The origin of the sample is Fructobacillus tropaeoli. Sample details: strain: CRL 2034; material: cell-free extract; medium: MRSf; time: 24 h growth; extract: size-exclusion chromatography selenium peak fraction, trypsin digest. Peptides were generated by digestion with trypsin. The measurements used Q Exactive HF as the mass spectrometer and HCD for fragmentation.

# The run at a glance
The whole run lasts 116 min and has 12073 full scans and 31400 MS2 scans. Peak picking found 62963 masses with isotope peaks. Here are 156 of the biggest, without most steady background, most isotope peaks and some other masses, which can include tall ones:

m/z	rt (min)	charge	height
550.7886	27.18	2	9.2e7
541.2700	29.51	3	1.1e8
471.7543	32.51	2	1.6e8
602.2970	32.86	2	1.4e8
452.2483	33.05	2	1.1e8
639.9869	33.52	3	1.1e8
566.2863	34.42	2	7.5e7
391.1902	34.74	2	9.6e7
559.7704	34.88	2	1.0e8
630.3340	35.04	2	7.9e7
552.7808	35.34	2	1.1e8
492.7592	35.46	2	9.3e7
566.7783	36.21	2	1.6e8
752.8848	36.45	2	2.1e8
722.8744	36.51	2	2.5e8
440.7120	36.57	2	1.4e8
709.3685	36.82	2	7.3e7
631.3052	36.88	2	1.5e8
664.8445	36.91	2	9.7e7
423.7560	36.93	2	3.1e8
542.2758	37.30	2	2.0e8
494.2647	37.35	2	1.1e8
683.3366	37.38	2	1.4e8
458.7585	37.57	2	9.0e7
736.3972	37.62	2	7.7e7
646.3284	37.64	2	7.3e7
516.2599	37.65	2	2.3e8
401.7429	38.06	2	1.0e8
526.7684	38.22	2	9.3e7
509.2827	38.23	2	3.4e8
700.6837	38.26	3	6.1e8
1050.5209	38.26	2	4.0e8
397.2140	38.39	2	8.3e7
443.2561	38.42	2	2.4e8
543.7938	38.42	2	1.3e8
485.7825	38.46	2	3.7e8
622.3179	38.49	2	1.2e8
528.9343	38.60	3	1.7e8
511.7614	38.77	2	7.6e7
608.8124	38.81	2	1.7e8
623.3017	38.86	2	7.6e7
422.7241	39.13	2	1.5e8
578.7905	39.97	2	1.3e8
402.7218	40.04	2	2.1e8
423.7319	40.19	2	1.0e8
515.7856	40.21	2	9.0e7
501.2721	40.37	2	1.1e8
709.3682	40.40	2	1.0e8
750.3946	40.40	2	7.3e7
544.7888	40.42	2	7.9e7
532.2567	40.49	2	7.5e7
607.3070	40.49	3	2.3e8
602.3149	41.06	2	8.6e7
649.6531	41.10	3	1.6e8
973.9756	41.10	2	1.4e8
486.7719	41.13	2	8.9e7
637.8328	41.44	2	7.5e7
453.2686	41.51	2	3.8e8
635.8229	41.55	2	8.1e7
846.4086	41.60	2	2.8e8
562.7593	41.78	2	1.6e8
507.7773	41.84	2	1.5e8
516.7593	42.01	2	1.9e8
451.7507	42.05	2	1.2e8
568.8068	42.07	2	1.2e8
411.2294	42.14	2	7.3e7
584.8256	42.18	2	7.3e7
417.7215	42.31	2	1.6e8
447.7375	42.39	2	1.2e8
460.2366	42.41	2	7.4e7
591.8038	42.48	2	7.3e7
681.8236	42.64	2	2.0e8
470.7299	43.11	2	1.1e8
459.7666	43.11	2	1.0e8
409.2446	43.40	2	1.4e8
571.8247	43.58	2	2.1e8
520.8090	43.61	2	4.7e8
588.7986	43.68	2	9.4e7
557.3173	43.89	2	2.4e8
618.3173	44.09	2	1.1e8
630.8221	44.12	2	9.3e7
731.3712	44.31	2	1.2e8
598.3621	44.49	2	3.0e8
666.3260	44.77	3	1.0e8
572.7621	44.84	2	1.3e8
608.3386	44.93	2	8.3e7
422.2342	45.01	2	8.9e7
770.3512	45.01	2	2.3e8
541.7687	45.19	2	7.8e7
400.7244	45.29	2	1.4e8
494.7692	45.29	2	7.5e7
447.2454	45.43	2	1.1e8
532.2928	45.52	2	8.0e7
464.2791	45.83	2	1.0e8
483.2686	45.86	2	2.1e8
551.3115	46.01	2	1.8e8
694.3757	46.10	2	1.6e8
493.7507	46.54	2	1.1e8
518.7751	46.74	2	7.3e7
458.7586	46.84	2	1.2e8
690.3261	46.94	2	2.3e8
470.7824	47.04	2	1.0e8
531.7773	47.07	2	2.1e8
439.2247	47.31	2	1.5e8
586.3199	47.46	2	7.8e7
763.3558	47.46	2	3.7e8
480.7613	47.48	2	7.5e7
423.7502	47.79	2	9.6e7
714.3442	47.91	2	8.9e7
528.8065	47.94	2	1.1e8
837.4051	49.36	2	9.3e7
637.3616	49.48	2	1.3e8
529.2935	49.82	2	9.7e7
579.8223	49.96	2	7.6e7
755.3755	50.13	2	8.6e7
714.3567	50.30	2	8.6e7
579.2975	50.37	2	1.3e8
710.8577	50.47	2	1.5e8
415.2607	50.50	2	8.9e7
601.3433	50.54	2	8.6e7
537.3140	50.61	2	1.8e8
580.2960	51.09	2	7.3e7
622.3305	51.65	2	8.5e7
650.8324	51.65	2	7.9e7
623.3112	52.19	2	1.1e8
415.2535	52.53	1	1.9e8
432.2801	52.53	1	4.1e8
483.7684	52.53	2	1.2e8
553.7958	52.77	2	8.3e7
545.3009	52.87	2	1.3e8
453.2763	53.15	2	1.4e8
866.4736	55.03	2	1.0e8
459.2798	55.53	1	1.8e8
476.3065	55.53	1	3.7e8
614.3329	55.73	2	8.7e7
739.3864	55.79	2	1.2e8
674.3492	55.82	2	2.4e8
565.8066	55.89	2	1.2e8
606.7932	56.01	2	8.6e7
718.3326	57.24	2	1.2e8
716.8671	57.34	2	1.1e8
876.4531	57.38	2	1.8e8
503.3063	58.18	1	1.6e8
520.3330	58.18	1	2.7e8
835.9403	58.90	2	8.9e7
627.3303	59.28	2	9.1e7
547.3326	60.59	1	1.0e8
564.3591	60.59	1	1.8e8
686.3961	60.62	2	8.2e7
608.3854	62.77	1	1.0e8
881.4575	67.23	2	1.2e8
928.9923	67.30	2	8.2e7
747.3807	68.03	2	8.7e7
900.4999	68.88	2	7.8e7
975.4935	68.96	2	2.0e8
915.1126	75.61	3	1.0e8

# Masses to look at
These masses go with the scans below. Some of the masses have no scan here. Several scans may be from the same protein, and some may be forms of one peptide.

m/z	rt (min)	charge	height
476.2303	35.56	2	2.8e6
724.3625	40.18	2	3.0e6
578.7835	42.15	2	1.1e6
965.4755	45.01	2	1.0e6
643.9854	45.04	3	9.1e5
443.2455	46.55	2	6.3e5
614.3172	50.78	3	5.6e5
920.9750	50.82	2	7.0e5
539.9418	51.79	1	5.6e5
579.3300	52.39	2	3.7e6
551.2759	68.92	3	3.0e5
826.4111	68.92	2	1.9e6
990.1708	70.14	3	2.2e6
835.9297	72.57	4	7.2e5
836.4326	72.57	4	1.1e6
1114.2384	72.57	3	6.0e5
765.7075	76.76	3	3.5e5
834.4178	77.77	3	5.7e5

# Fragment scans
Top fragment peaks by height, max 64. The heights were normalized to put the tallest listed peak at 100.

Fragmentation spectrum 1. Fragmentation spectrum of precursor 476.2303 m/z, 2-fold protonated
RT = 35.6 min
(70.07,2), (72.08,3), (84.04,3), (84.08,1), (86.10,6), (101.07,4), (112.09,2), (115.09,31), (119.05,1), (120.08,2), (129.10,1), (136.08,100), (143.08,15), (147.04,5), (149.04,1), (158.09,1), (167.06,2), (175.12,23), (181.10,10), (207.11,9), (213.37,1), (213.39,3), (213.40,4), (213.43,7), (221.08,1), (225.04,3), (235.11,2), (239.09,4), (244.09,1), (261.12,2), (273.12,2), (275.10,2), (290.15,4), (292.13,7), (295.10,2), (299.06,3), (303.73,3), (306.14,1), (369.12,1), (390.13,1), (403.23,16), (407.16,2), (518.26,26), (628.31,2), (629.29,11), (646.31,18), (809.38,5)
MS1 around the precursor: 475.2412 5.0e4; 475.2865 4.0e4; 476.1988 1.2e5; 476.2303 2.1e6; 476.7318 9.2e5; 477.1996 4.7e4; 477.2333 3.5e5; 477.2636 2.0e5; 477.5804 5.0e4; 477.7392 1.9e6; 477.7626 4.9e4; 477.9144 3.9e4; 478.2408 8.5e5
Match: AAYQDLDR
Conf.: 0.99
Protein: Outer membrane porin OmpC/OmpF/PhoE (OmpC) (R53137_KAKDMLNK_00054, A0ABN9YHZ1)
Labelled peaks:
(70.07,2) = ?, (72.08,3) = ?, (84.04,3) = imm(Q-NH3), (84.08,1) = ?, (86.10,6) = imm(L/I), (101.07,4) = imm(Q), (112.09,2) = imm(R-NH3), (115.09,31) = a2, (119.05,1) = ?, (120.08,2) = ?, (129.10,1) = ?, (136.08,100) = imm(Y), (143.08,15) = b2, (147.04,5) = ?, (149.04,1) = ?, (158.09,1) = y1-NH3, (167.06,2) = ?, (175.12,23) = y1, (181.10,10) = ?, (207.11,9) = internal AY-CO, (213.37,1) = ?, (213.39,3) = ?, (213.40,4) = ?, (213.43,7) = ?, (221.08,1) = ?, (225.04,3) = ?, (235.11,2) = internal AY, (239.09,4) = ?, (244.09,1) = internal QD, (261.12,2) = ?, (273.12,2) = y2-NH3, (275.10,2) = ?, (290.15,4) = y2, (292.13,7) = internal YQ, (295.10,2) = ?, (299.06,3) = ?, (303.73,3) = ?, (306.14,1) = b3, (369.12,1) = ?, (390.13,1) = ?, (403.23,16) = y3, (407.16,2) = internal YQD, (518.26,26) = y4, (628.31,2) = y5-H2O, (629.29,11) = y5-NH3, (646.31,18) = y5, (809.38,5) = y6

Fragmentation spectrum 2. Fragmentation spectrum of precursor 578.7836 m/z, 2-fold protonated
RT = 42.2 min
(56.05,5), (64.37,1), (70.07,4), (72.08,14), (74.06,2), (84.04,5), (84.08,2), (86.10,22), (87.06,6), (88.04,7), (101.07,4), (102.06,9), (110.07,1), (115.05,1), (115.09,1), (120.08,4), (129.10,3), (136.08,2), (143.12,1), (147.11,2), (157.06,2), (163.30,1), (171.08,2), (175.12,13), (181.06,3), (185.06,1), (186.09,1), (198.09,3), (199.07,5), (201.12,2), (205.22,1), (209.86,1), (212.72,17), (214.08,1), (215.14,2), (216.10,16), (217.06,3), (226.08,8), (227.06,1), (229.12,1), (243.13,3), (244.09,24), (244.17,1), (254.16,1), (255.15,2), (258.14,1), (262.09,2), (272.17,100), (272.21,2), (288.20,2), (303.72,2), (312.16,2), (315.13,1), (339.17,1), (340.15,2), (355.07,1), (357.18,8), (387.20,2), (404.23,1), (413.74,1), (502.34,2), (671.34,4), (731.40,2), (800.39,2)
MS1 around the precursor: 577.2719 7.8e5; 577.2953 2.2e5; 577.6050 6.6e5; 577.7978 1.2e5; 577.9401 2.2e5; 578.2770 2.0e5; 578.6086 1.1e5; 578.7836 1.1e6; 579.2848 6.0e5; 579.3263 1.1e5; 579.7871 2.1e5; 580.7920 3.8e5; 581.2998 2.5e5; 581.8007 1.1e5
Match: NELENAVDPR
Conf.: 0.99
Protein: Outer membrane porin OmpC/OmpF/PhoE (OmpC) (R53137_KAKDMLNK_00054, A0ABN9YHZ1)
Labelled peaks:
(56.05,5) = ?, (64.37,1) = ?, (70.07,4) = imm(P), (72.08,14) = imm(V), (74.06,2) = ?, (84.04,5) = imm(E-H2O), (84.08,2) = ?, (86.10,22) = imm(L/I), (87.06,6) = a1, (88.04,7) = imm(D), (101.07,4) = ?, (102.06,9) = imm(E), (110.07,1) = ?, (115.05,1) = ?, (115.09,1) = ?, (120.08,4) = ?, (129.10,3) = ?, (136.08,2) = ?, (143.12,1) = ?, (147.11,2) = ?, (157.06,2) = ?, (163.30,1) = ?, (171.08,2) = ?, (175.12,13) = y1, (181.06,3) = ?, (185.06,1) = ?, (186.09,1) = internal NA, (198.09,3) = ?, (199.07,5) = ?, (201.12,2) = ?, (205.22,1) = ?, (209.86,1) = ?, (212.72,17) = ?, (214.08,1) = ?, (215.14,2) = internal EL-CO, (216.10,16) = a2, (217.06,3) = ?, (226.08,8) = b2-H2O, (227.06,1) = b2-NH3, (229.12,1) = ?, (243.13,3) = internal EL, (244.09,24) = b2, (244.17,1) = ?, (254.16,1) = y2-H2O, (255.15,2) = y2-NH3, (258.14,1) = ?, (262.09,2) = ?, (272.17,100) = y2, (272.21,2) = ?, (288.20,2) = ?, (303.72,2) = ?, (312.16,2) = internal VDP, (315.13,1) = internal ENA, (339.17,1) = b3-H2O, (340.15,2) = b3-NH3, (355.07,1) = ?, (357.18,8) = b3, (387.20,2) = y3, (404.23,1) = ?, (413.74,1) = ?, (502.34,2) = ?, (671.34,4) = y6, (731.40,2) = ?, (800.39,2) = y7

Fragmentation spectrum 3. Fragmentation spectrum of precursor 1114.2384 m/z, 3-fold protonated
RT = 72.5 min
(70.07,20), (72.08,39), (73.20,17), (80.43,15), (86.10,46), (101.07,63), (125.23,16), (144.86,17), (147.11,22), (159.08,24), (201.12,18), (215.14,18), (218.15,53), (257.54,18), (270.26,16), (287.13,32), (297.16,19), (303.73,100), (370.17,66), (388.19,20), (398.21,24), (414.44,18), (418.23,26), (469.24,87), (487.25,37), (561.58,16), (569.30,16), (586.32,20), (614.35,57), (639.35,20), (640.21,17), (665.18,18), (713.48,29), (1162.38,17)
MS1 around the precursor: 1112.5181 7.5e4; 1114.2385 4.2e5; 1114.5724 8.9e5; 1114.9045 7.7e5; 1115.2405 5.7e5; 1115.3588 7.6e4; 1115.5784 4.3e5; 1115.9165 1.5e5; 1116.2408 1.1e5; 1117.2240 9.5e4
Match: SAQTVVAAETMVQDDVTALTLGQPAQTPVAEAK
Conf.: 0.90
Protein: Outer membrane porin OmpC/OmpF/PhoE (OmpC) (R53137_KAKDMLNK_00054, A0ABN9YHZ1)
Labelled peaks:
(70.07,20) = imm(P), (72.08,39) = imm(V), (73.20,17) = ?, (80.43,15) = ?, (86.10,46) = imm(L/I), (101.07,63) = imm(Q), (125.23,16) = ?, (144.86,17) = ?, (147.11,22) = y1, (159.08,24) = b2, (201.12,18) = y2-NH3, (215.14,18) = internal LT, (218.15,53) = y2, (257.54,18) = ?, (270.26,16) = ?, (287.13,32) = b3, (297.16,19) = internal QPA, (303.73,100) = ?, (370.17,66) = b4-H2O, (388.19,20) = b4, (398.21,24) = ?, (414.44,18) = ?, (418.23,26) = y4, (469.24,87) = b5-H2O, (487.25,37) = b5, (561.58,16) = ?, (569.30,16) = ?, (586.32,20) = b6, (614.35,57) = y6, (639.35,20) = b7-H2O, (640.21,17) = ?, (665.18,18) = ?, (713.48,29) = ?, (1162.38,17) = ?

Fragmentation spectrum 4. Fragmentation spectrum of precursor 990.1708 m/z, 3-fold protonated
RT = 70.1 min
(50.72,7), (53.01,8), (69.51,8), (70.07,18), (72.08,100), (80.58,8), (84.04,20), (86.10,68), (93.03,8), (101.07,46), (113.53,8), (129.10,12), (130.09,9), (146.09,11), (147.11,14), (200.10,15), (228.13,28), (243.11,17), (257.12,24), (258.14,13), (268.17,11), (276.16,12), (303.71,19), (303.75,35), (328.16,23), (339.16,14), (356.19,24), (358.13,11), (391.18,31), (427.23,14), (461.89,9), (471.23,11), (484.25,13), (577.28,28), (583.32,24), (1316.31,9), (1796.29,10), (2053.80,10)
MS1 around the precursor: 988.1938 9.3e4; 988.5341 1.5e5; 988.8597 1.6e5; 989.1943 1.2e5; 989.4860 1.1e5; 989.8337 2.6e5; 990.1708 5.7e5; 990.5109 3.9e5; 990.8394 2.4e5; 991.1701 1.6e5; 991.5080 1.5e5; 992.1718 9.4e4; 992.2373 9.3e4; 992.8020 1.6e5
Match: LNQQVDEVAQQVVSAINQDPTLSVDEK picked at isotope +1
Conf.: 0.90
Protein: Outer membrane porin OmpC/OmpF/PhoE (OmpC) (R53137_KAKDMLNK_00054, A0ABN9YHZ1)
Labelled peaks:
(50.72,7) = ?, (53.01,8) = ?, (69.51,8) = ?, (70.07,18) = imm(P), (72.08,100) = imm(V), (80.58,8) = ?, (84.04,20) = imm(E-H2O), (86.10,68) = imm(L/I), (93.03,8) = ?, (101.07,46) = imm(Q), (113.53,8) = ?, (129.10,12) = y1-H2O, (130.09,9) = y1-NH3, (146.09,11) = ?, (147.11,14) = y1, (200.10,15) = internal AQ, (228.13,28) = b2, (243.11,17) = internal NQ, (257.12,24) = internal QQ, (258.14,13) = y2-H2O, (268.17,11) = ?, (276.16,12) = y2, (303.71,19) = ?, (303.75,35) = ?, (328.16,23) = internal AQQ, (339.16,14) = b3-NH3, (356.19,24) = b3, (358.13,11) = internal NQD, (391.18,31) = y3, (427.23,14) = internal VAQQ, (461.89,9) = ?, (471.23,11) = ?, (484.25,13) = b4, (577.28,28) = y5, (583.32,24) = b5, (1316.31,9) = ?, (1796.29,10) = ?, (2053.80,10) = ?

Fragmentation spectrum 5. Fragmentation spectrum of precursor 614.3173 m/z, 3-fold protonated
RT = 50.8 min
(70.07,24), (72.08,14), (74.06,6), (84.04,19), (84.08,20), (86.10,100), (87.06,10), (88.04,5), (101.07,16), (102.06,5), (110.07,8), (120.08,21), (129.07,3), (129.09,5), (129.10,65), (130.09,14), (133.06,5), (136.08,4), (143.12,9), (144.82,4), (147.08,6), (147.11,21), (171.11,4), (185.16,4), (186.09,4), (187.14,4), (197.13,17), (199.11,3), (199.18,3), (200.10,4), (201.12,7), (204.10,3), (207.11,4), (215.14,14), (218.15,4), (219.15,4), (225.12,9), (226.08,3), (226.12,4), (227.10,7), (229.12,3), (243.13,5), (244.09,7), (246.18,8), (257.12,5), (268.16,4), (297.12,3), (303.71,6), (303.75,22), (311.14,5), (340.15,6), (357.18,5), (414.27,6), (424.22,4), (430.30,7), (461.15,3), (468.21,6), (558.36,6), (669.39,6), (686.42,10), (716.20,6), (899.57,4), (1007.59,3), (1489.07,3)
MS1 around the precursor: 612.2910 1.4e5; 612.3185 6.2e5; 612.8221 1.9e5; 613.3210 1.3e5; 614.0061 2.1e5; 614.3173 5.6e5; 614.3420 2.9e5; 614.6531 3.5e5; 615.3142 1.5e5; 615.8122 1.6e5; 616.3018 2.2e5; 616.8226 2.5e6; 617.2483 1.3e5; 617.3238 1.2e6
Match: DLAQAQNADDIQQVLAK
Conf.: 0.85
Protein: Outer membrane porin OmpC/OmpF/PhoE (OmpC) (R53137_KAKDMLNK_00054, A0ABN9YHZ1)
Labelled peaks:
(70.07,24) = ?, (72.08,14) = imm(V), (74.06,6) = y1++, (84.04,19) = imm(Q-NH3), (84.08,20) = imm(K-NH3), (86.10,100) = imm(L/I), (87.06,10) = imm(N), (88.04,5) = a1, (101.07,16) = imm(Q), (102.06,5) = ?, (110.07,8) = ?, (120.08,21) = ?, (129.07,3) = ?, (129.09,5) = ?, (129.10,65) = y1-H2O, (130.09,14) = y1-NH3, (133.06,5) = ?, (136.08,4) = ?, (143.12,9) = ?, (144.82,4) = ?, (147.08,6) = ?, (147.11,21) = y1, (171.11,4) = ?, (185.16,4) = ?, (186.09,4) = ?, (187.14,4) = ?, (197.13,17) = ?, (199.11,3) = ?, (199.18,3) = ?, (200.10,4) = ?, (201.12,7) = a2, (204.10,3) = ?, (207.11,4) = ?, (215.14,14) = ?, (218.15,4) = y2, (219.15,4) = ?, (225.12,9) = ?, (226.08,3) = ?, (226.12,4) = ?, (227.10,7) = ?, (229.12,3) = b2, (243.13,5) = ?, (244.09,7) = ?, (246.18,8) = ?, (257.12,5) = ?, (268.16,4) = ?, (297.12,3) = ?, (303.71,6) = ?, (303.75,22) = ?, (311.14,5) = ?, (340.15,6) = ?, (357.18,5) = internal DIQ, (414.27,6) = ?, (424.22,4) = ?, (430.30,7) = y4, (461.15,3) = ?, (468.21,6) = ?, (558.36,6) = y5, (669.39,6) = y6-NH3, (686.42,10) = y6, (716.20,6) = ?, (899.57,4) = ?, (1007.59,3) = ?, (1489.07,3) = ?

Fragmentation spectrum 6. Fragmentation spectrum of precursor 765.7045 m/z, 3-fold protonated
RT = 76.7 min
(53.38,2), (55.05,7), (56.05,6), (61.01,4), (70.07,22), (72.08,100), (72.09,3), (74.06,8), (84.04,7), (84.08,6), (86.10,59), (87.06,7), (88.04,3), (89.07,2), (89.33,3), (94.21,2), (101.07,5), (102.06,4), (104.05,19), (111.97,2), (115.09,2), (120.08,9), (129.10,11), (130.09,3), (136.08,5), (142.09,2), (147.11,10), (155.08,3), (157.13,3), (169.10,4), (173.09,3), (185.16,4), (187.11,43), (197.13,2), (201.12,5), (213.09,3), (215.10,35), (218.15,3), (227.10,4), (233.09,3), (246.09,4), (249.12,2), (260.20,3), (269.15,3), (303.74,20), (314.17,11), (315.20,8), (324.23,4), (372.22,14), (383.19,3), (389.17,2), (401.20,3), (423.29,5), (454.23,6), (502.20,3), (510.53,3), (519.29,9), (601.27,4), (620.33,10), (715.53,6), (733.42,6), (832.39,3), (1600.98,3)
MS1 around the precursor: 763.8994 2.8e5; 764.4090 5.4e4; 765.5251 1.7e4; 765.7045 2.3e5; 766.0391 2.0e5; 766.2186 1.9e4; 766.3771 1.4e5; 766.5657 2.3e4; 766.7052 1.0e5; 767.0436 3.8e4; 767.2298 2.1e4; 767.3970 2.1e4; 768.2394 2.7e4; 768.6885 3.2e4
Match: DVVSAETMVEDDVTALTFGPAK
Conf.: 0.90
Protein: Outer membrane porin OmpC/OmpF/PhoE (OmpC) (R53137_KAKDMLNK_00054, A0ABN9YHZ1)
Labelled peaks:
(53.38,2) = ?, (55.05,7) = ?, (56.05,6) = ?, (61.01,4) = ?, (70.07,22) = imm(P), (72.08,100) = imm(V), (72.09,3) = ?, (74.06,8) = y1++, (84.04,7) = imm(E-H2O), (84.08,6) = imm(K-NH3), (86.10,59) = imm(L/I), (87.06,7) = ?, (88.04,3) = a1, (89.07,2) = ?, (89.33,3) = ?, (94.21,2) = ?, (101.07,5) = ?, (102.06,4) = imm(E), (104.05,19) = imm(M), (111.97,2) = ?, (115.09,2) = ?, (120.08,9) = imm(F), (129.10,11) = y1-H2O, (130.09,3) = y1-NH3, (136.08,5) = ?, (142.09,2) = ?, (147.11,10) = y1, (155.08,3) = internal GP, (157.13,3) = ?, (169.10,4) = internal PA, (173.09,3) = internal TA, (185.16,4) = ?, (187.11,43) = a2, (197.13,2) = ?, (201.12,5) = y2-NH3, (213.09,3) = ?, (215.10,35) = b2, (218.15,3) = y2, (227.10,4) = ?, (233.09,3) = internal TM, (246.09,4) = ?, (249.12,2) = internal TF, (260.20,3) = ?, (269.15,3) = ?, (303.74,20) = ?, (314.17,11) = b3, (315.20,8) = y3, (324.23,4) = ?, (372.22,14) = y4, (383.19,3) = b4-H2O, (389.17,2) = internal SAET, (401.20,3) = b4, (423.29,5) = ?, (454.23,6) = b5-H2O, (502.20,3) = ?, (510.53,3) = ?, (519.29,9) = y5, (601.27,4) = ?, (620.33,10) = y6, (715.53,6) = ?, (733.42,6) = y7, (832.39,3) = ?, (1600.98,3) = ?

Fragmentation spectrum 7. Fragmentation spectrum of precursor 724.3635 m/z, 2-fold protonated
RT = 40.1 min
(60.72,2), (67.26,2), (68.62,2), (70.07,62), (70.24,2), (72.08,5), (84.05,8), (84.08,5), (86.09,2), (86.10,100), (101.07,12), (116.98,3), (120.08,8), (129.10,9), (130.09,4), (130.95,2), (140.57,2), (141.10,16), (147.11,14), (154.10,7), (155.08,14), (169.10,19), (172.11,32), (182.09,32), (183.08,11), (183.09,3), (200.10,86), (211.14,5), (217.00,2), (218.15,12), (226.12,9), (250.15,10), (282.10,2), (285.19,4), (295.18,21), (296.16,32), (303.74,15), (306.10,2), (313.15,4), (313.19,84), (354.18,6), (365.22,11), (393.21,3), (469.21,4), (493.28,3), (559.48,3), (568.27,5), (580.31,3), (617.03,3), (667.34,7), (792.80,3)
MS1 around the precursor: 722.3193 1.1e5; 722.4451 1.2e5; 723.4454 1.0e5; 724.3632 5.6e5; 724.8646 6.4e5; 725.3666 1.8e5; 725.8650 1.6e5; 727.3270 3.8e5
Match: QALPAGQDSSQFAK
Conf.: 0.99
Protein: Outer membrane porin OmpC/OmpF/PhoE (OmpC) (R53137_KAKDMLNK_00054, A0ABN9YHZ1)
Labelled peaks:
(60.72,2) = ?, (67.26,2) = ?, (68.62,2) = ?, (70.07,62) = imm(P), (70.24,2) = ?, (72.08,5) = ?, (84.05,8) = imm(Q-NH3), (84.08,5) = imm(K-NH3), (86.09,2) = ?, (86.10,100) = imm(L/I), (101.07,12) = a1, (116.98,3) = ?, (120.08,8) = imm(F), (129.10,9) = y1-H2O, (130.09,4) = y1-NH3, (130.95,2) = ?, (140.57,2) = ?, (141.10,16) = internal PA-CO, (147.11,14) = y1, (154.10,7) = ?, (155.08,14) = ?, (169.10,19) = internal PA, (172.11,32) = a2, (182.09,32) = b2-H2O, (183.08,11) = b2-NH3, (183.09,3) = ?, (200.10,86) = b2, (211.14,5) = internal LP, (217.00,2) = ?, (218.15,12) = y2, (226.12,9) = internal PAG, (250.15,10) = ?, (282.10,2) = ?, (285.19,4) = a3, (295.18,21) = b3-H2O, (296.16,32) = b3-NH3, (303.74,15) = ?, (306.10,2) = ?, (313.15,4) = ?, (313.19,84) = b3, (354.18,6) = internal PAGQ, (365.22,11) = y3, (393.21,3) = b4-NH3, (469.21,4) = internal PAGQD, (493.28,3) = y4, (559.48,3) = ?, (568.27,5) = y11++, (580.31,3) = y5, (617.03,3) = ?, (667.34,7) = y6, (792.80,3) = ?

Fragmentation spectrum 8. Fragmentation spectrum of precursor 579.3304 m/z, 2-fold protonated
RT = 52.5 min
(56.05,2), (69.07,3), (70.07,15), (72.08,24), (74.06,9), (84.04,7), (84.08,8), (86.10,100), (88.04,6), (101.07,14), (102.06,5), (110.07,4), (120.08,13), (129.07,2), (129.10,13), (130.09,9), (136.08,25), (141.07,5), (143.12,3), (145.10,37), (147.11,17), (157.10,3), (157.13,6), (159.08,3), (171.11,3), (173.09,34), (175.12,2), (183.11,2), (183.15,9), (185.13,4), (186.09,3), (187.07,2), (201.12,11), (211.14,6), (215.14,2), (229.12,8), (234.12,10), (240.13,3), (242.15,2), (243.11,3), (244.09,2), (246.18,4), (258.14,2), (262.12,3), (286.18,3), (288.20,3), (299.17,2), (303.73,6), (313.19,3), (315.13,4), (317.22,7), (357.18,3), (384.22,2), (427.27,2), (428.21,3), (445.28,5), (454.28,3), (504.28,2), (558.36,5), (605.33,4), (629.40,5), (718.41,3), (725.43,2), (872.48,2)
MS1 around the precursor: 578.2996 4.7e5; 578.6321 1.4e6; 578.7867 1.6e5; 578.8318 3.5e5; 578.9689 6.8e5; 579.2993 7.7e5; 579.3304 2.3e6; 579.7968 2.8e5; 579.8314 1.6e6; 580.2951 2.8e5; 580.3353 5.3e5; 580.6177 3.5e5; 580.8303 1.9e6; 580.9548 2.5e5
Match: TALDQAIQAVK
Conf.: 0.99
Protein: Outer membrane porin OmpC/OmpF/PhoE (OmpC) (R53137_KAKDMLNK_00054, A0ABN9YHZ1)
Labelled peaks:
(56.05,2) = ?, (69.07,3) = ?, (70.07,15) = ?, (72.08,24) = imm(V), (74.06,9) = a1, (84.04,7) = imm(Q-NH3), (84.08,8) = imm(K-NH3), (86.10,100) = imm(L/I), (88.04,6) = imm(D), (101.07,14) = imm(Q), (102.06,5) = ?, (110.07,4) = ?, (120.08,13) = ?, (129.07,2) = ?, (129.10,13) = y1-H2O, (130.09,9) = y1-NH3, (136.08,25) = ?, (141.07,5) = ?, (143.12,3) = internal AV-CO, (145.10,37) = a2, (147.11,17) = y1, (157.10,3) = ?, (157.13,6) = internal AL-CO, (159.08,3) = ?, (171.11,3) = internal AV, (173.09,34) = b2, (175.12,2) = ?, (183.11,2) = ?, (183.15,9) = ?, (185.13,4) = internal AL, (186.09,3) = ?, (187.07,2) = ?, (201.12,11) = internal LD-CO, (211.14,6) = ?, (215.14,2) = ?, (229.12,8) = internal LD, (234.12,10) = ?, (240.13,3) = ?, (242.15,2) = internal IQ, (243.11,3) = ?, (244.09,2) = internal DQ, (246.18,4) = y2, (258.14,2) = ?, (262.12,3) = ?, (286.18,3) = b3, (288.20,3) = ?, (299.17,2) = internal QAV, (303.73,6) = ?, (313.19,3) = internal QAI, (315.13,4) = internal DQA, (317.22,7) = y3, (357.18,3) = internal LDQ, (384.22,2) = internal AIQA, (427.27,2) = y4-H2O, (428.21,3) = internal ALDQ, (445.28,5) = y4, (454.28,3) = ?, (504.28,2) = ?, (558.36,5) = y5, (605.33,4) = ?, (629.40,5) = y6, (718.41,3) = ?, (725.43,2) = ?, (872.48,2) = y8

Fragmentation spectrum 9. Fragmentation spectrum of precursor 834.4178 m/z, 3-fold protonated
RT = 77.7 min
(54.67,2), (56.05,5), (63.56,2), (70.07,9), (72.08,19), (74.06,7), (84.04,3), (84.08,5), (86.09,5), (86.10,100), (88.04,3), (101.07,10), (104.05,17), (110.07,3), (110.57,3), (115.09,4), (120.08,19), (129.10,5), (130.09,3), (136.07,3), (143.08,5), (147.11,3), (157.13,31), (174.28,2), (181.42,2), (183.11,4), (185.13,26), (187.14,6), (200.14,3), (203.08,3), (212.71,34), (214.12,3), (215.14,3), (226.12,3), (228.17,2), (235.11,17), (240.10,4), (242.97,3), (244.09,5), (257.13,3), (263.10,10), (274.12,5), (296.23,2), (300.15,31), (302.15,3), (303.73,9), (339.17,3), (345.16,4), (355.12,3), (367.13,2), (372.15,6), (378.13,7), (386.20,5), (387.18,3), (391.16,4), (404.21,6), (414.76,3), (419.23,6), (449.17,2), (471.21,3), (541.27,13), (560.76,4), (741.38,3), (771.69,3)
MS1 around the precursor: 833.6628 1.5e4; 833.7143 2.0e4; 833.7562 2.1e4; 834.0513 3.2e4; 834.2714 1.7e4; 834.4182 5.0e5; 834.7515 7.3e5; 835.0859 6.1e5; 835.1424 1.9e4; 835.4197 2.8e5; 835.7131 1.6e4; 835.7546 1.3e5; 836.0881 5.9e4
Match: LADFDQQVMAAAATLVDSIHQEK
Conf.: 0.90
Protein: Outer membrane porin OmpC/OmpF/PhoE (OmpC) (R53137_KAKDMLNK_00054, A0ABN9YHZ1)
Labelled peaks:
(54.67,2) = ?, (56.05,5) = ?, (63.56,2) = ?, (70.07,9) = ?, (72.08,19) = imm(V), (74.06,7) = y1++, (84.04,3) = imm(E-H2O), (84.08,5) = imm(K-NH3), (86.09,5) = ?, (86.10,100) = imm(L/I), (88.04,3) = imm(D), (101.07,10) = imm(Q), (104.05,17) = imm(M), (110.07,3) = imm(H), (110.57,3) = ?, (115.09,4) = internal AA-CO, (120.08,19) = imm(F), (129.10,5) = y1-H2O, (130.09,3) = y1-NH3, (136.07,3) = ?, (143.08,5) = internal AA, (147.11,3) = y1, (157.13,31) = a2, (174.28,2) = ?, (181.42,2) = ?, (183.11,4) = ?, (185.13,26) = b2, (187.14,6) = internal TL-CO, (200.14,3) = ?, (203.08,3) = internal MA, (212.71,34) = ?, (214.12,3) = internal AAA, (215.14,3) = internal TL, (226.12,3) = ?, (228.17,2) = ?, (235.11,17) = internal DF-CO, (240.10,4) = ?, (242.97,3) = ?, (244.09,5) = internal DQ, (257.13,3) = internal QQ, (263.10,10) = internal DF, (274.12,5) = internal MAA, (296.23,2) = ?, (300.15,31) = b3, (302.15,3) = internal VMA, (303.73,9) = ?, (339.17,3) = ?, (345.16,4) = internal MAAA, (355.12,3) = ?, (367.13,2) = ?, (372.15,6) = internal DQQ, (378.13,7) = internal DFD, (386.20,5) = y3-H2O, (387.18,3) = y3-NH3, (391.16,4) = internal FDQ, (404.21,6) = y3, (414.76,3) = ?, (419.23,6) = ?, (449.17,2) = internal ADFD, (471.21,3) = ?, (541.27,13) = y4, (560.76,4) = ?, (741.38,3) = y6, (771.69,3) = ?

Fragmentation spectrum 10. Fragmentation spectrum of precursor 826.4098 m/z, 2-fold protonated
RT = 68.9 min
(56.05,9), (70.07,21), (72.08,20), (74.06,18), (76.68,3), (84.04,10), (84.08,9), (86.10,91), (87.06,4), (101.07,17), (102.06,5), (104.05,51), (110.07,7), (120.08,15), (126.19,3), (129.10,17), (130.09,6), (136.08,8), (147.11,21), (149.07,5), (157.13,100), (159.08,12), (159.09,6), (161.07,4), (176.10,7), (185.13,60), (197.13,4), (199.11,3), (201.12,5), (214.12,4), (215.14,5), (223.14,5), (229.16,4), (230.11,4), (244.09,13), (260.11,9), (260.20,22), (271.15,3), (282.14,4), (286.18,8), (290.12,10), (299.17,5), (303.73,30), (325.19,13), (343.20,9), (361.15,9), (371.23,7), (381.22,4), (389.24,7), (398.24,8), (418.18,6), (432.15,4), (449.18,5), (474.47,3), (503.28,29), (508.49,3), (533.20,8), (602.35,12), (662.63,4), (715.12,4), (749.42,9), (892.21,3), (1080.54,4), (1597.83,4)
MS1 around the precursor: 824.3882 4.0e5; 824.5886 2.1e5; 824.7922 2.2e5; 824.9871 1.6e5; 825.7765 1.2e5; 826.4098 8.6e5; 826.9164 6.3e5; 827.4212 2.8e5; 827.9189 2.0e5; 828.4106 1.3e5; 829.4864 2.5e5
Match: AITGMQDWFVNELK
Conf.: 0.99
Protein: Outer membrane porin OmpC/OmpF/PhoE (OmpC) (R53137_KAKDMLNK_00054, A0ABN9YHZ1)
Labelled peaks:
(56.05,9) = ?, (70.07,21) = ?, (72.08,20) = imm(V), (74.06,18) = imm(T), (76.68,3) = ?, (84.04,10) = imm(E-H2O), (84.08,9) = imm(K-NH3), (86.10,91) = imm(L/I), (87.06,4) = imm(N), (101.07,17) = imm(Q), (102.06,5) = imm(E), (104.05,51) = imm(M), (110.07,7) = ?, (120.08,15) = imm(F), (126.19,3) = ?, (129.10,17) = y1-H2O, (130.09,6) = y1-NH3, (136.08,8) = ?, (147.11,21) = y1, (149.07,5) = ?, (157.13,100) = a2, (159.08,12) = internal TG, (159.09,6) = imm(W), (161.07,4) = ?, (176.10,7) = ?, (185.13,60) = b2, (197.13,4) = internal IT-H2O, (199.11,3) = ?, (201.12,5) = ?, (214.12,4) = internal VN, (215.14,5) = internal IT, (223.14,5) = ?, (229.16,4) = ?, (230.11,4) = ?, (244.09,13) = internal QD, (260.11,9) = internal MQ, (260.20,22) = y2, (271.15,3) = ?, (282.14,4) = ?, (286.18,8) = b3, (290.12,10) = internal TGM, (299.17,5) = ?, (303.73,30) = ?, (325.19,13) = b4-H2O, (343.20,9) = b4, (361.15,9) = ?, (371.23,7) = y3-H2O, (381.22,4) = ?, (389.24,7) = y3, (398.24,8) = ?, (418.18,6) = internal TGMQ, (432.15,4) = internal GMQD, (449.18,5) = internal DWF, (474.47,3) = ?, (503.28,29) = y4, (508.49,3) = ?, (533.20,8) = ?, (602.35,12) = y5, (662.63,4) = ?, (715.12,4) = ?, (749.42,9) = y6, (892.21,3) = ?, (1080.54,4) = ?, (1597.83,4) = ?

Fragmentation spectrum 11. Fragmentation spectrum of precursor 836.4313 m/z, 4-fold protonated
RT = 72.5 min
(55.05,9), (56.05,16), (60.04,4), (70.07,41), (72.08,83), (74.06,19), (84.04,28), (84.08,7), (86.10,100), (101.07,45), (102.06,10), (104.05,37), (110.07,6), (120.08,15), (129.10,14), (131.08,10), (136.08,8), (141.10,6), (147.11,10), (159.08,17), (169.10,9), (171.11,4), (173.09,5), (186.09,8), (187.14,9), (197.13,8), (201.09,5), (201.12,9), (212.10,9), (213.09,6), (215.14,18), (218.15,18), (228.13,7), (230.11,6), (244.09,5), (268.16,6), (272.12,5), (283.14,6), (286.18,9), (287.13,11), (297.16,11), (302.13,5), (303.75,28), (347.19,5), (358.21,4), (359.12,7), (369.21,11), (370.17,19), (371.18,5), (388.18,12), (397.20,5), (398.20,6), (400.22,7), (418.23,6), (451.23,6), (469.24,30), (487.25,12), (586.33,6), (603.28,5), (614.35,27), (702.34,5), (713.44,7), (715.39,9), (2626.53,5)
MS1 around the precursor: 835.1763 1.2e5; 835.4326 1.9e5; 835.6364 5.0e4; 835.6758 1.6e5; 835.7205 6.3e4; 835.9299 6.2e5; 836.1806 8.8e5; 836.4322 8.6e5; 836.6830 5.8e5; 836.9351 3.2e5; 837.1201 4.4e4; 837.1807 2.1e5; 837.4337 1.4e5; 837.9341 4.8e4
Match: SAQTVVAAETMVQDDVTALTLGQPAQTPVAEAK picked at isotope +2
Conf.: 0.90
Protein: Outer membrane porin OmpC/OmpF/PhoE (OmpC) (R53137_KAKDMLNK_00054, A0ABN9YHZ1)
Labelled peaks:
(55.05,9) = ?, (56.05,16) = ?, (60.04,4) = a1, (70.07,41) = imm(P), (72.08,83) = imm(V), (74.06,19) = y1++, (84.04,28) = imm(E-H2O), (84.08,7) = imm(K-NH3), (86.10,100) = imm(L/I), (101.07,45) = imm(Q), (102.06,10) = imm(E), (104.05,37) = imm(M), (110.07,6) = ?, (120.08,15) = ?, (129.10,14) = y1-H2O, (131.08,10) = a2, (136.08,8) = ?, (141.10,6) = internal PA-CO, (147.11,10) = y1, (159.08,17) = b2, (169.10,9) = internal PA, (171.11,4) = internal VA, (173.09,5) = internal TA, (186.09,8) = internal GQ, (187.14,9) = internal LT-CO, (197.13,8) = internal PV, (201.09,5) = internal AE, (201.12,9) = y2-NH3, (212.10,9) = internal QT-H2O, (213.09,6) = ?, (215.14,18) = internal LT, (218.15,18) = y2, (228.13,7) = internal VQ, (230.11,6) = internal QT, (244.09,5) = internal QD, (268.16,6) = internal PVA, (272.12,5) = internal AAE, (283.14,6) = internal GQP, (286.18,9) = internal TAL, (287.13,11) = b3, (297.16,11) = internal QPA, (302.13,5) = internal AET, (303.75,28) = ?, (347.19,5) = y3, (358.21,4) = y7++, (359.12,7) = internal QDD, (369.21,11) = internal TPVA, (370.17,19) = b4-H2O, (371.18,5) = ?, (388.18,12) = b4, (397.20,5) = ?, (398.20,6) = internal PAQT, (400.22,7) = y4-H2O, (418.23,6) = y4, (451.23,6) = ?, (469.24,30) = b5-H2O, (487.25,12) = b5, (586.33,6) = b6, (603.28,5) = ?, (614.35,27) = y6, (702.34,5) = ?, (713.44,7) = ?, (715.39,9) = y7, (2626.53,5) = ?

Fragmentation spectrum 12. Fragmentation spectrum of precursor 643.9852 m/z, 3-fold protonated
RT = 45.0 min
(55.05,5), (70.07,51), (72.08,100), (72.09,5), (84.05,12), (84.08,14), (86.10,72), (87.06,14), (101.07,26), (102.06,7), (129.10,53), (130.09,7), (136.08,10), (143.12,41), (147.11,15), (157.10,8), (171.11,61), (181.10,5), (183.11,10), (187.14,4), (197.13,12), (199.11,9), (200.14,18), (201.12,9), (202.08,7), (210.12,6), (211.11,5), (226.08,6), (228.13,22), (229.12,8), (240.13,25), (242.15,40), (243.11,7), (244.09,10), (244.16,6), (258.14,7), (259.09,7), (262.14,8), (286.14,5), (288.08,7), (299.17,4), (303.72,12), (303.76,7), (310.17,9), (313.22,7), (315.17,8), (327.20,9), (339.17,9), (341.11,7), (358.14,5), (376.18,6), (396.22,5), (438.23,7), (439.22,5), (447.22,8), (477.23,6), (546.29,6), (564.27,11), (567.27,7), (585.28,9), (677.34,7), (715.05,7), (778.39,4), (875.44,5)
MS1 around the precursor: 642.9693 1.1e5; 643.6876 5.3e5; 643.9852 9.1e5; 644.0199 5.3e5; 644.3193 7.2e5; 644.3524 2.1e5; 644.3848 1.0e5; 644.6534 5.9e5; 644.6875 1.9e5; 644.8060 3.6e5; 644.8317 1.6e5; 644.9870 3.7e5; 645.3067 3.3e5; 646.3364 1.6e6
Match: QVVEEINQDPTLSSQDK
Conf.: 0.99
Protein: Outer membrane porin OmpC/OmpF/PhoE (OmpC) (R53137_KAKDMLNK_00054, A0ABN9YHZ1)
Labelled peaks:
(55.05,5) = ?, (70.07,51) = imm(P), (72.08,100) = imm(V), (72.09,5) = ?, (84.05,12) = imm(E-H2O), (84.08,14) = imm(K-NH3), (86.10,72) = imm(L/I), (87.06,14) = imm(N), (101.07,26) = a1, (102.06,7) = imm(E), (129.10,53) = y1-H2O, (130.09,7) = y1-NH3, (136.08,10) = ?, (143.12,41) = ?, (147.11,15) = y1, (157.10,8) = ?, (171.11,61) = ?, (181.10,5) = internal PT-H2O, (183.11,10) = internal LS-H2O, (187.14,4) = ?, (197.13,12) = ?, (199.11,9) = internal PT, (200.14,18) = a2, (201.12,9) = internal LS, (202.08,7) = ?, (210.12,6) = b2-H2O, (211.11,5) = b2-NH3, (226.08,6) = ?, (228.13,22) = b2, (229.12,8) = internal VE, (240.13,25) = ?, (242.15,40) = ?, (243.11,7) = internal NQ, (244.09,10) = internal QD, (244.16,6) = ?, (258.14,7) = ?, (259.09,7) = internal EE, (262.14,8) = y2, (286.14,5) = ?, (288.08,7) = ?, (299.17,4) = ?, (303.72,12) = ?, (303.76,7) = ?, (310.17,9) = b3-NH3, (313.22,7) = ?, (315.17,8) = ?, (327.20,9) = b3, (339.17,9) = ?, (341.11,7) = ?, (358.14,5) = internal NQD, (376.18,6) = ?, (396.22,5) = ?, (438.23,7) = y8++, (439.22,5) = b4-NH3, (447.22,8) = ?, (477.23,6) = y4, (546.29,6) = ?, (564.27,11) = y5, (567.27,7) = b5-H2O, (585.28,9) = b5, (677.34,7) = y6, (715.05,7) = ?, (778.39,4) = y7, (875.44,5) = y8
Probable co-eluting peptide: VAAVGVEKPVAQAYVANDK [z=3] - b2 171.11, b3 242.15, y3 376.18, y4 447.22, y5 546.29

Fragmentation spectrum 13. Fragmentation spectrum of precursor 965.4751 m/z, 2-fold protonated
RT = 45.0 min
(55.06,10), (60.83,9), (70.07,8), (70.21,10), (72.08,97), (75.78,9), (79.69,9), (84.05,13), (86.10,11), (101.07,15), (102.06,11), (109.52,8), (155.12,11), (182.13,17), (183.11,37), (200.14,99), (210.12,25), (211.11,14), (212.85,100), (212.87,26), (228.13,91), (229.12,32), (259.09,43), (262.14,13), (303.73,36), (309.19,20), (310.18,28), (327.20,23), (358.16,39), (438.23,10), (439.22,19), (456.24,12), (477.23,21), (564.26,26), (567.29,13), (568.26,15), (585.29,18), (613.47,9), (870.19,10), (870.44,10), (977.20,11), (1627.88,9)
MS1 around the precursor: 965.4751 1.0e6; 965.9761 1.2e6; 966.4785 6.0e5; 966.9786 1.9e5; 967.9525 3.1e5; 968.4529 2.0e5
Same neutral mass as scan 12, at another charge and at about the same time. Shared peaks include scan 12's b2, b3, b5, y2, y4, y5 and y8++.
Match: QVVEEINQDPTLSSQDK
Conf.: 0.99
Protein: Outer membrane porin OmpC/OmpF/PhoE (OmpC) (R53137_KAKDMLNK_00054, A0ABN9YHZ1)
Labelled peaks:
(55.06,10) = ?, (60.83,9) = ?, (70.07,8) = imm(P), (70.21,10) = ?, (72.08,97) = imm(V), (75.78,9) = ?, (79.69,9) = ?, (84.05,13) = imm(E-H2O), (86.10,11) = imm(L/I), (101.07,15) = a1, (102.06,11) = imm(E), (109.52,8) = ?, (155.12,11) = ?, (182.13,17) = ?, (183.11,37) = ?, (200.14,99) = a2, (210.12,25) = b2-H2O, (211.11,14) = b2-NH3, (212.85,100) = ?, (212.87,26) = ?, (228.13,91) = b2, (229.12,32) = internal VE, (259.09,43) = internal EE, (262.14,13) = y2, (303.73,36) = ?, (309.19,20) = b3-H2O, (310.18,28) = b3-NH3, (327.20,23) = b3, (358.16,39) = internal VEE, (438.23,10) = y8++, (439.22,19) = b4-NH3, (456.24,12) = b4, (477.23,21) = y4, (564.26,26) = y5, (567.29,13) = b5-H2O, (568.26,15) = b5-NH3, (585.29,18) = b5, (613.47,9) = ?, (870.19,10) = ?, (870.44,10) = ?, (977.20,11) = ?, (1627.88,9) = ?

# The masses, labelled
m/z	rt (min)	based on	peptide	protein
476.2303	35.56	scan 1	AAYQDLDR	Outer membrane porin OmpC/OmpF/PhoE (OmpC) (A0ABN9YHZ1)
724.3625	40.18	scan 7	QALPAGQDSSQFAK	Outer membrane porin OmpC/OmpF/PhoE (OmpC) (A0ABN9YHZ1)
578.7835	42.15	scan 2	NELENAVDPR	Outer membrane porin OmpC/OmpF/PhoE (OmpC) (A0ABN9YHZ1)
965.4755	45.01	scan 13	QVVEEINQDPTLSSQDK	Outer membrane porin OmpC/OmpF/PhoE (OmpC) (A0ABN9YHZ1)
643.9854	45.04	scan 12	QVVEEINQDPTLSSQDK	Outer membrane porin OmpC/OmpF/PhoE (OmpC) (A0ABN9YHZ1)
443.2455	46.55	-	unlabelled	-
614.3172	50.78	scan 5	DLAQAQNADDIQQVLAK	Outer membrane porin OmpC/OmpF/PhoE (OmpC) (A0ABN9YHZ1)
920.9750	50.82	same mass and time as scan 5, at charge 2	DLAQAQNADDIQQVLAK	Outer membrane porin OmpC/OmpF/PhoE (OmpC) (A0ABN9YHZ1)
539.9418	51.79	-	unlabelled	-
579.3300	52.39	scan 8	TALDQAIQAVK	Outer membrane porin OmpC/OmpF/PhoE (OmpC) (A0ABN9YHZ1)
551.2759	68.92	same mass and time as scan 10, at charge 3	AITGMQDWFVNELK	Outer membrane porin OmpC/OmpF/PhoE (OmpC) (A0ABN9YHZ1)
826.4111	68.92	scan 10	AITGMQDWFVNELK	Outer membrane porin OmpC/OmpF/PhoE (OmpC) (A0ABN9YHZ1)
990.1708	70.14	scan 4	LNQQVDEVAQQVVSAINQDPTLSVDEK picked at isotope +1	Outer membrane porin OmpC/OmpF/PhoE (OmpC) (A0ABN9YHZ1)
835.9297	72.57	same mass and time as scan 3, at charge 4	SAQTVVAAETMVQDDVTALTLGQPAQTPVAEAK	Outer membrane porin OmpC/OmpF/PhoE (OmpC) (A0ABN9YHZ1)
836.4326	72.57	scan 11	SAQTVVAAETMVQDDVTALTLGQPAQTPVAEAK picked at isotope +2	Outer membrane porin OmpC/OmpF/PhoE (OmpC) (A0ABN9YHZ1)
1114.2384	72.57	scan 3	SAQTVVAAETMVQDDVTALTLGQPAQTPVAEAK	Outer membrane porin OmpC/OmpF/PhoE (OmpC) (A0ABN9YHZ1)
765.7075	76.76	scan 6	DVVSAETMVEDDVTALTFGPAK	Outer membrane porin OmpC/OmpF/PhoE (OmpC) (A0ABN9YHZ1)
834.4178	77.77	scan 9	LADFDQQVMAAAATLVDSIHQEK	Outer membrane porin OmpC/OmpF/PhoE (OmpC) (A0ABN9YHZ1)

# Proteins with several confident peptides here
- Scans 1, 2, 3, 4, 5, 6, 7, 8, 9, 10, 11, 12 and 13: 11 peptides of Outer membrane porin OmpC/OmpF/PhoE (OmpC) (R53137_KAKDMLNK_00054, A0ABN9YHZ1). These scans cover residues 61-107, 221-231, 267-293, 309-326, 508-530, 560-581, 759-775, 883-896 and 908-924 of its 1186 residues.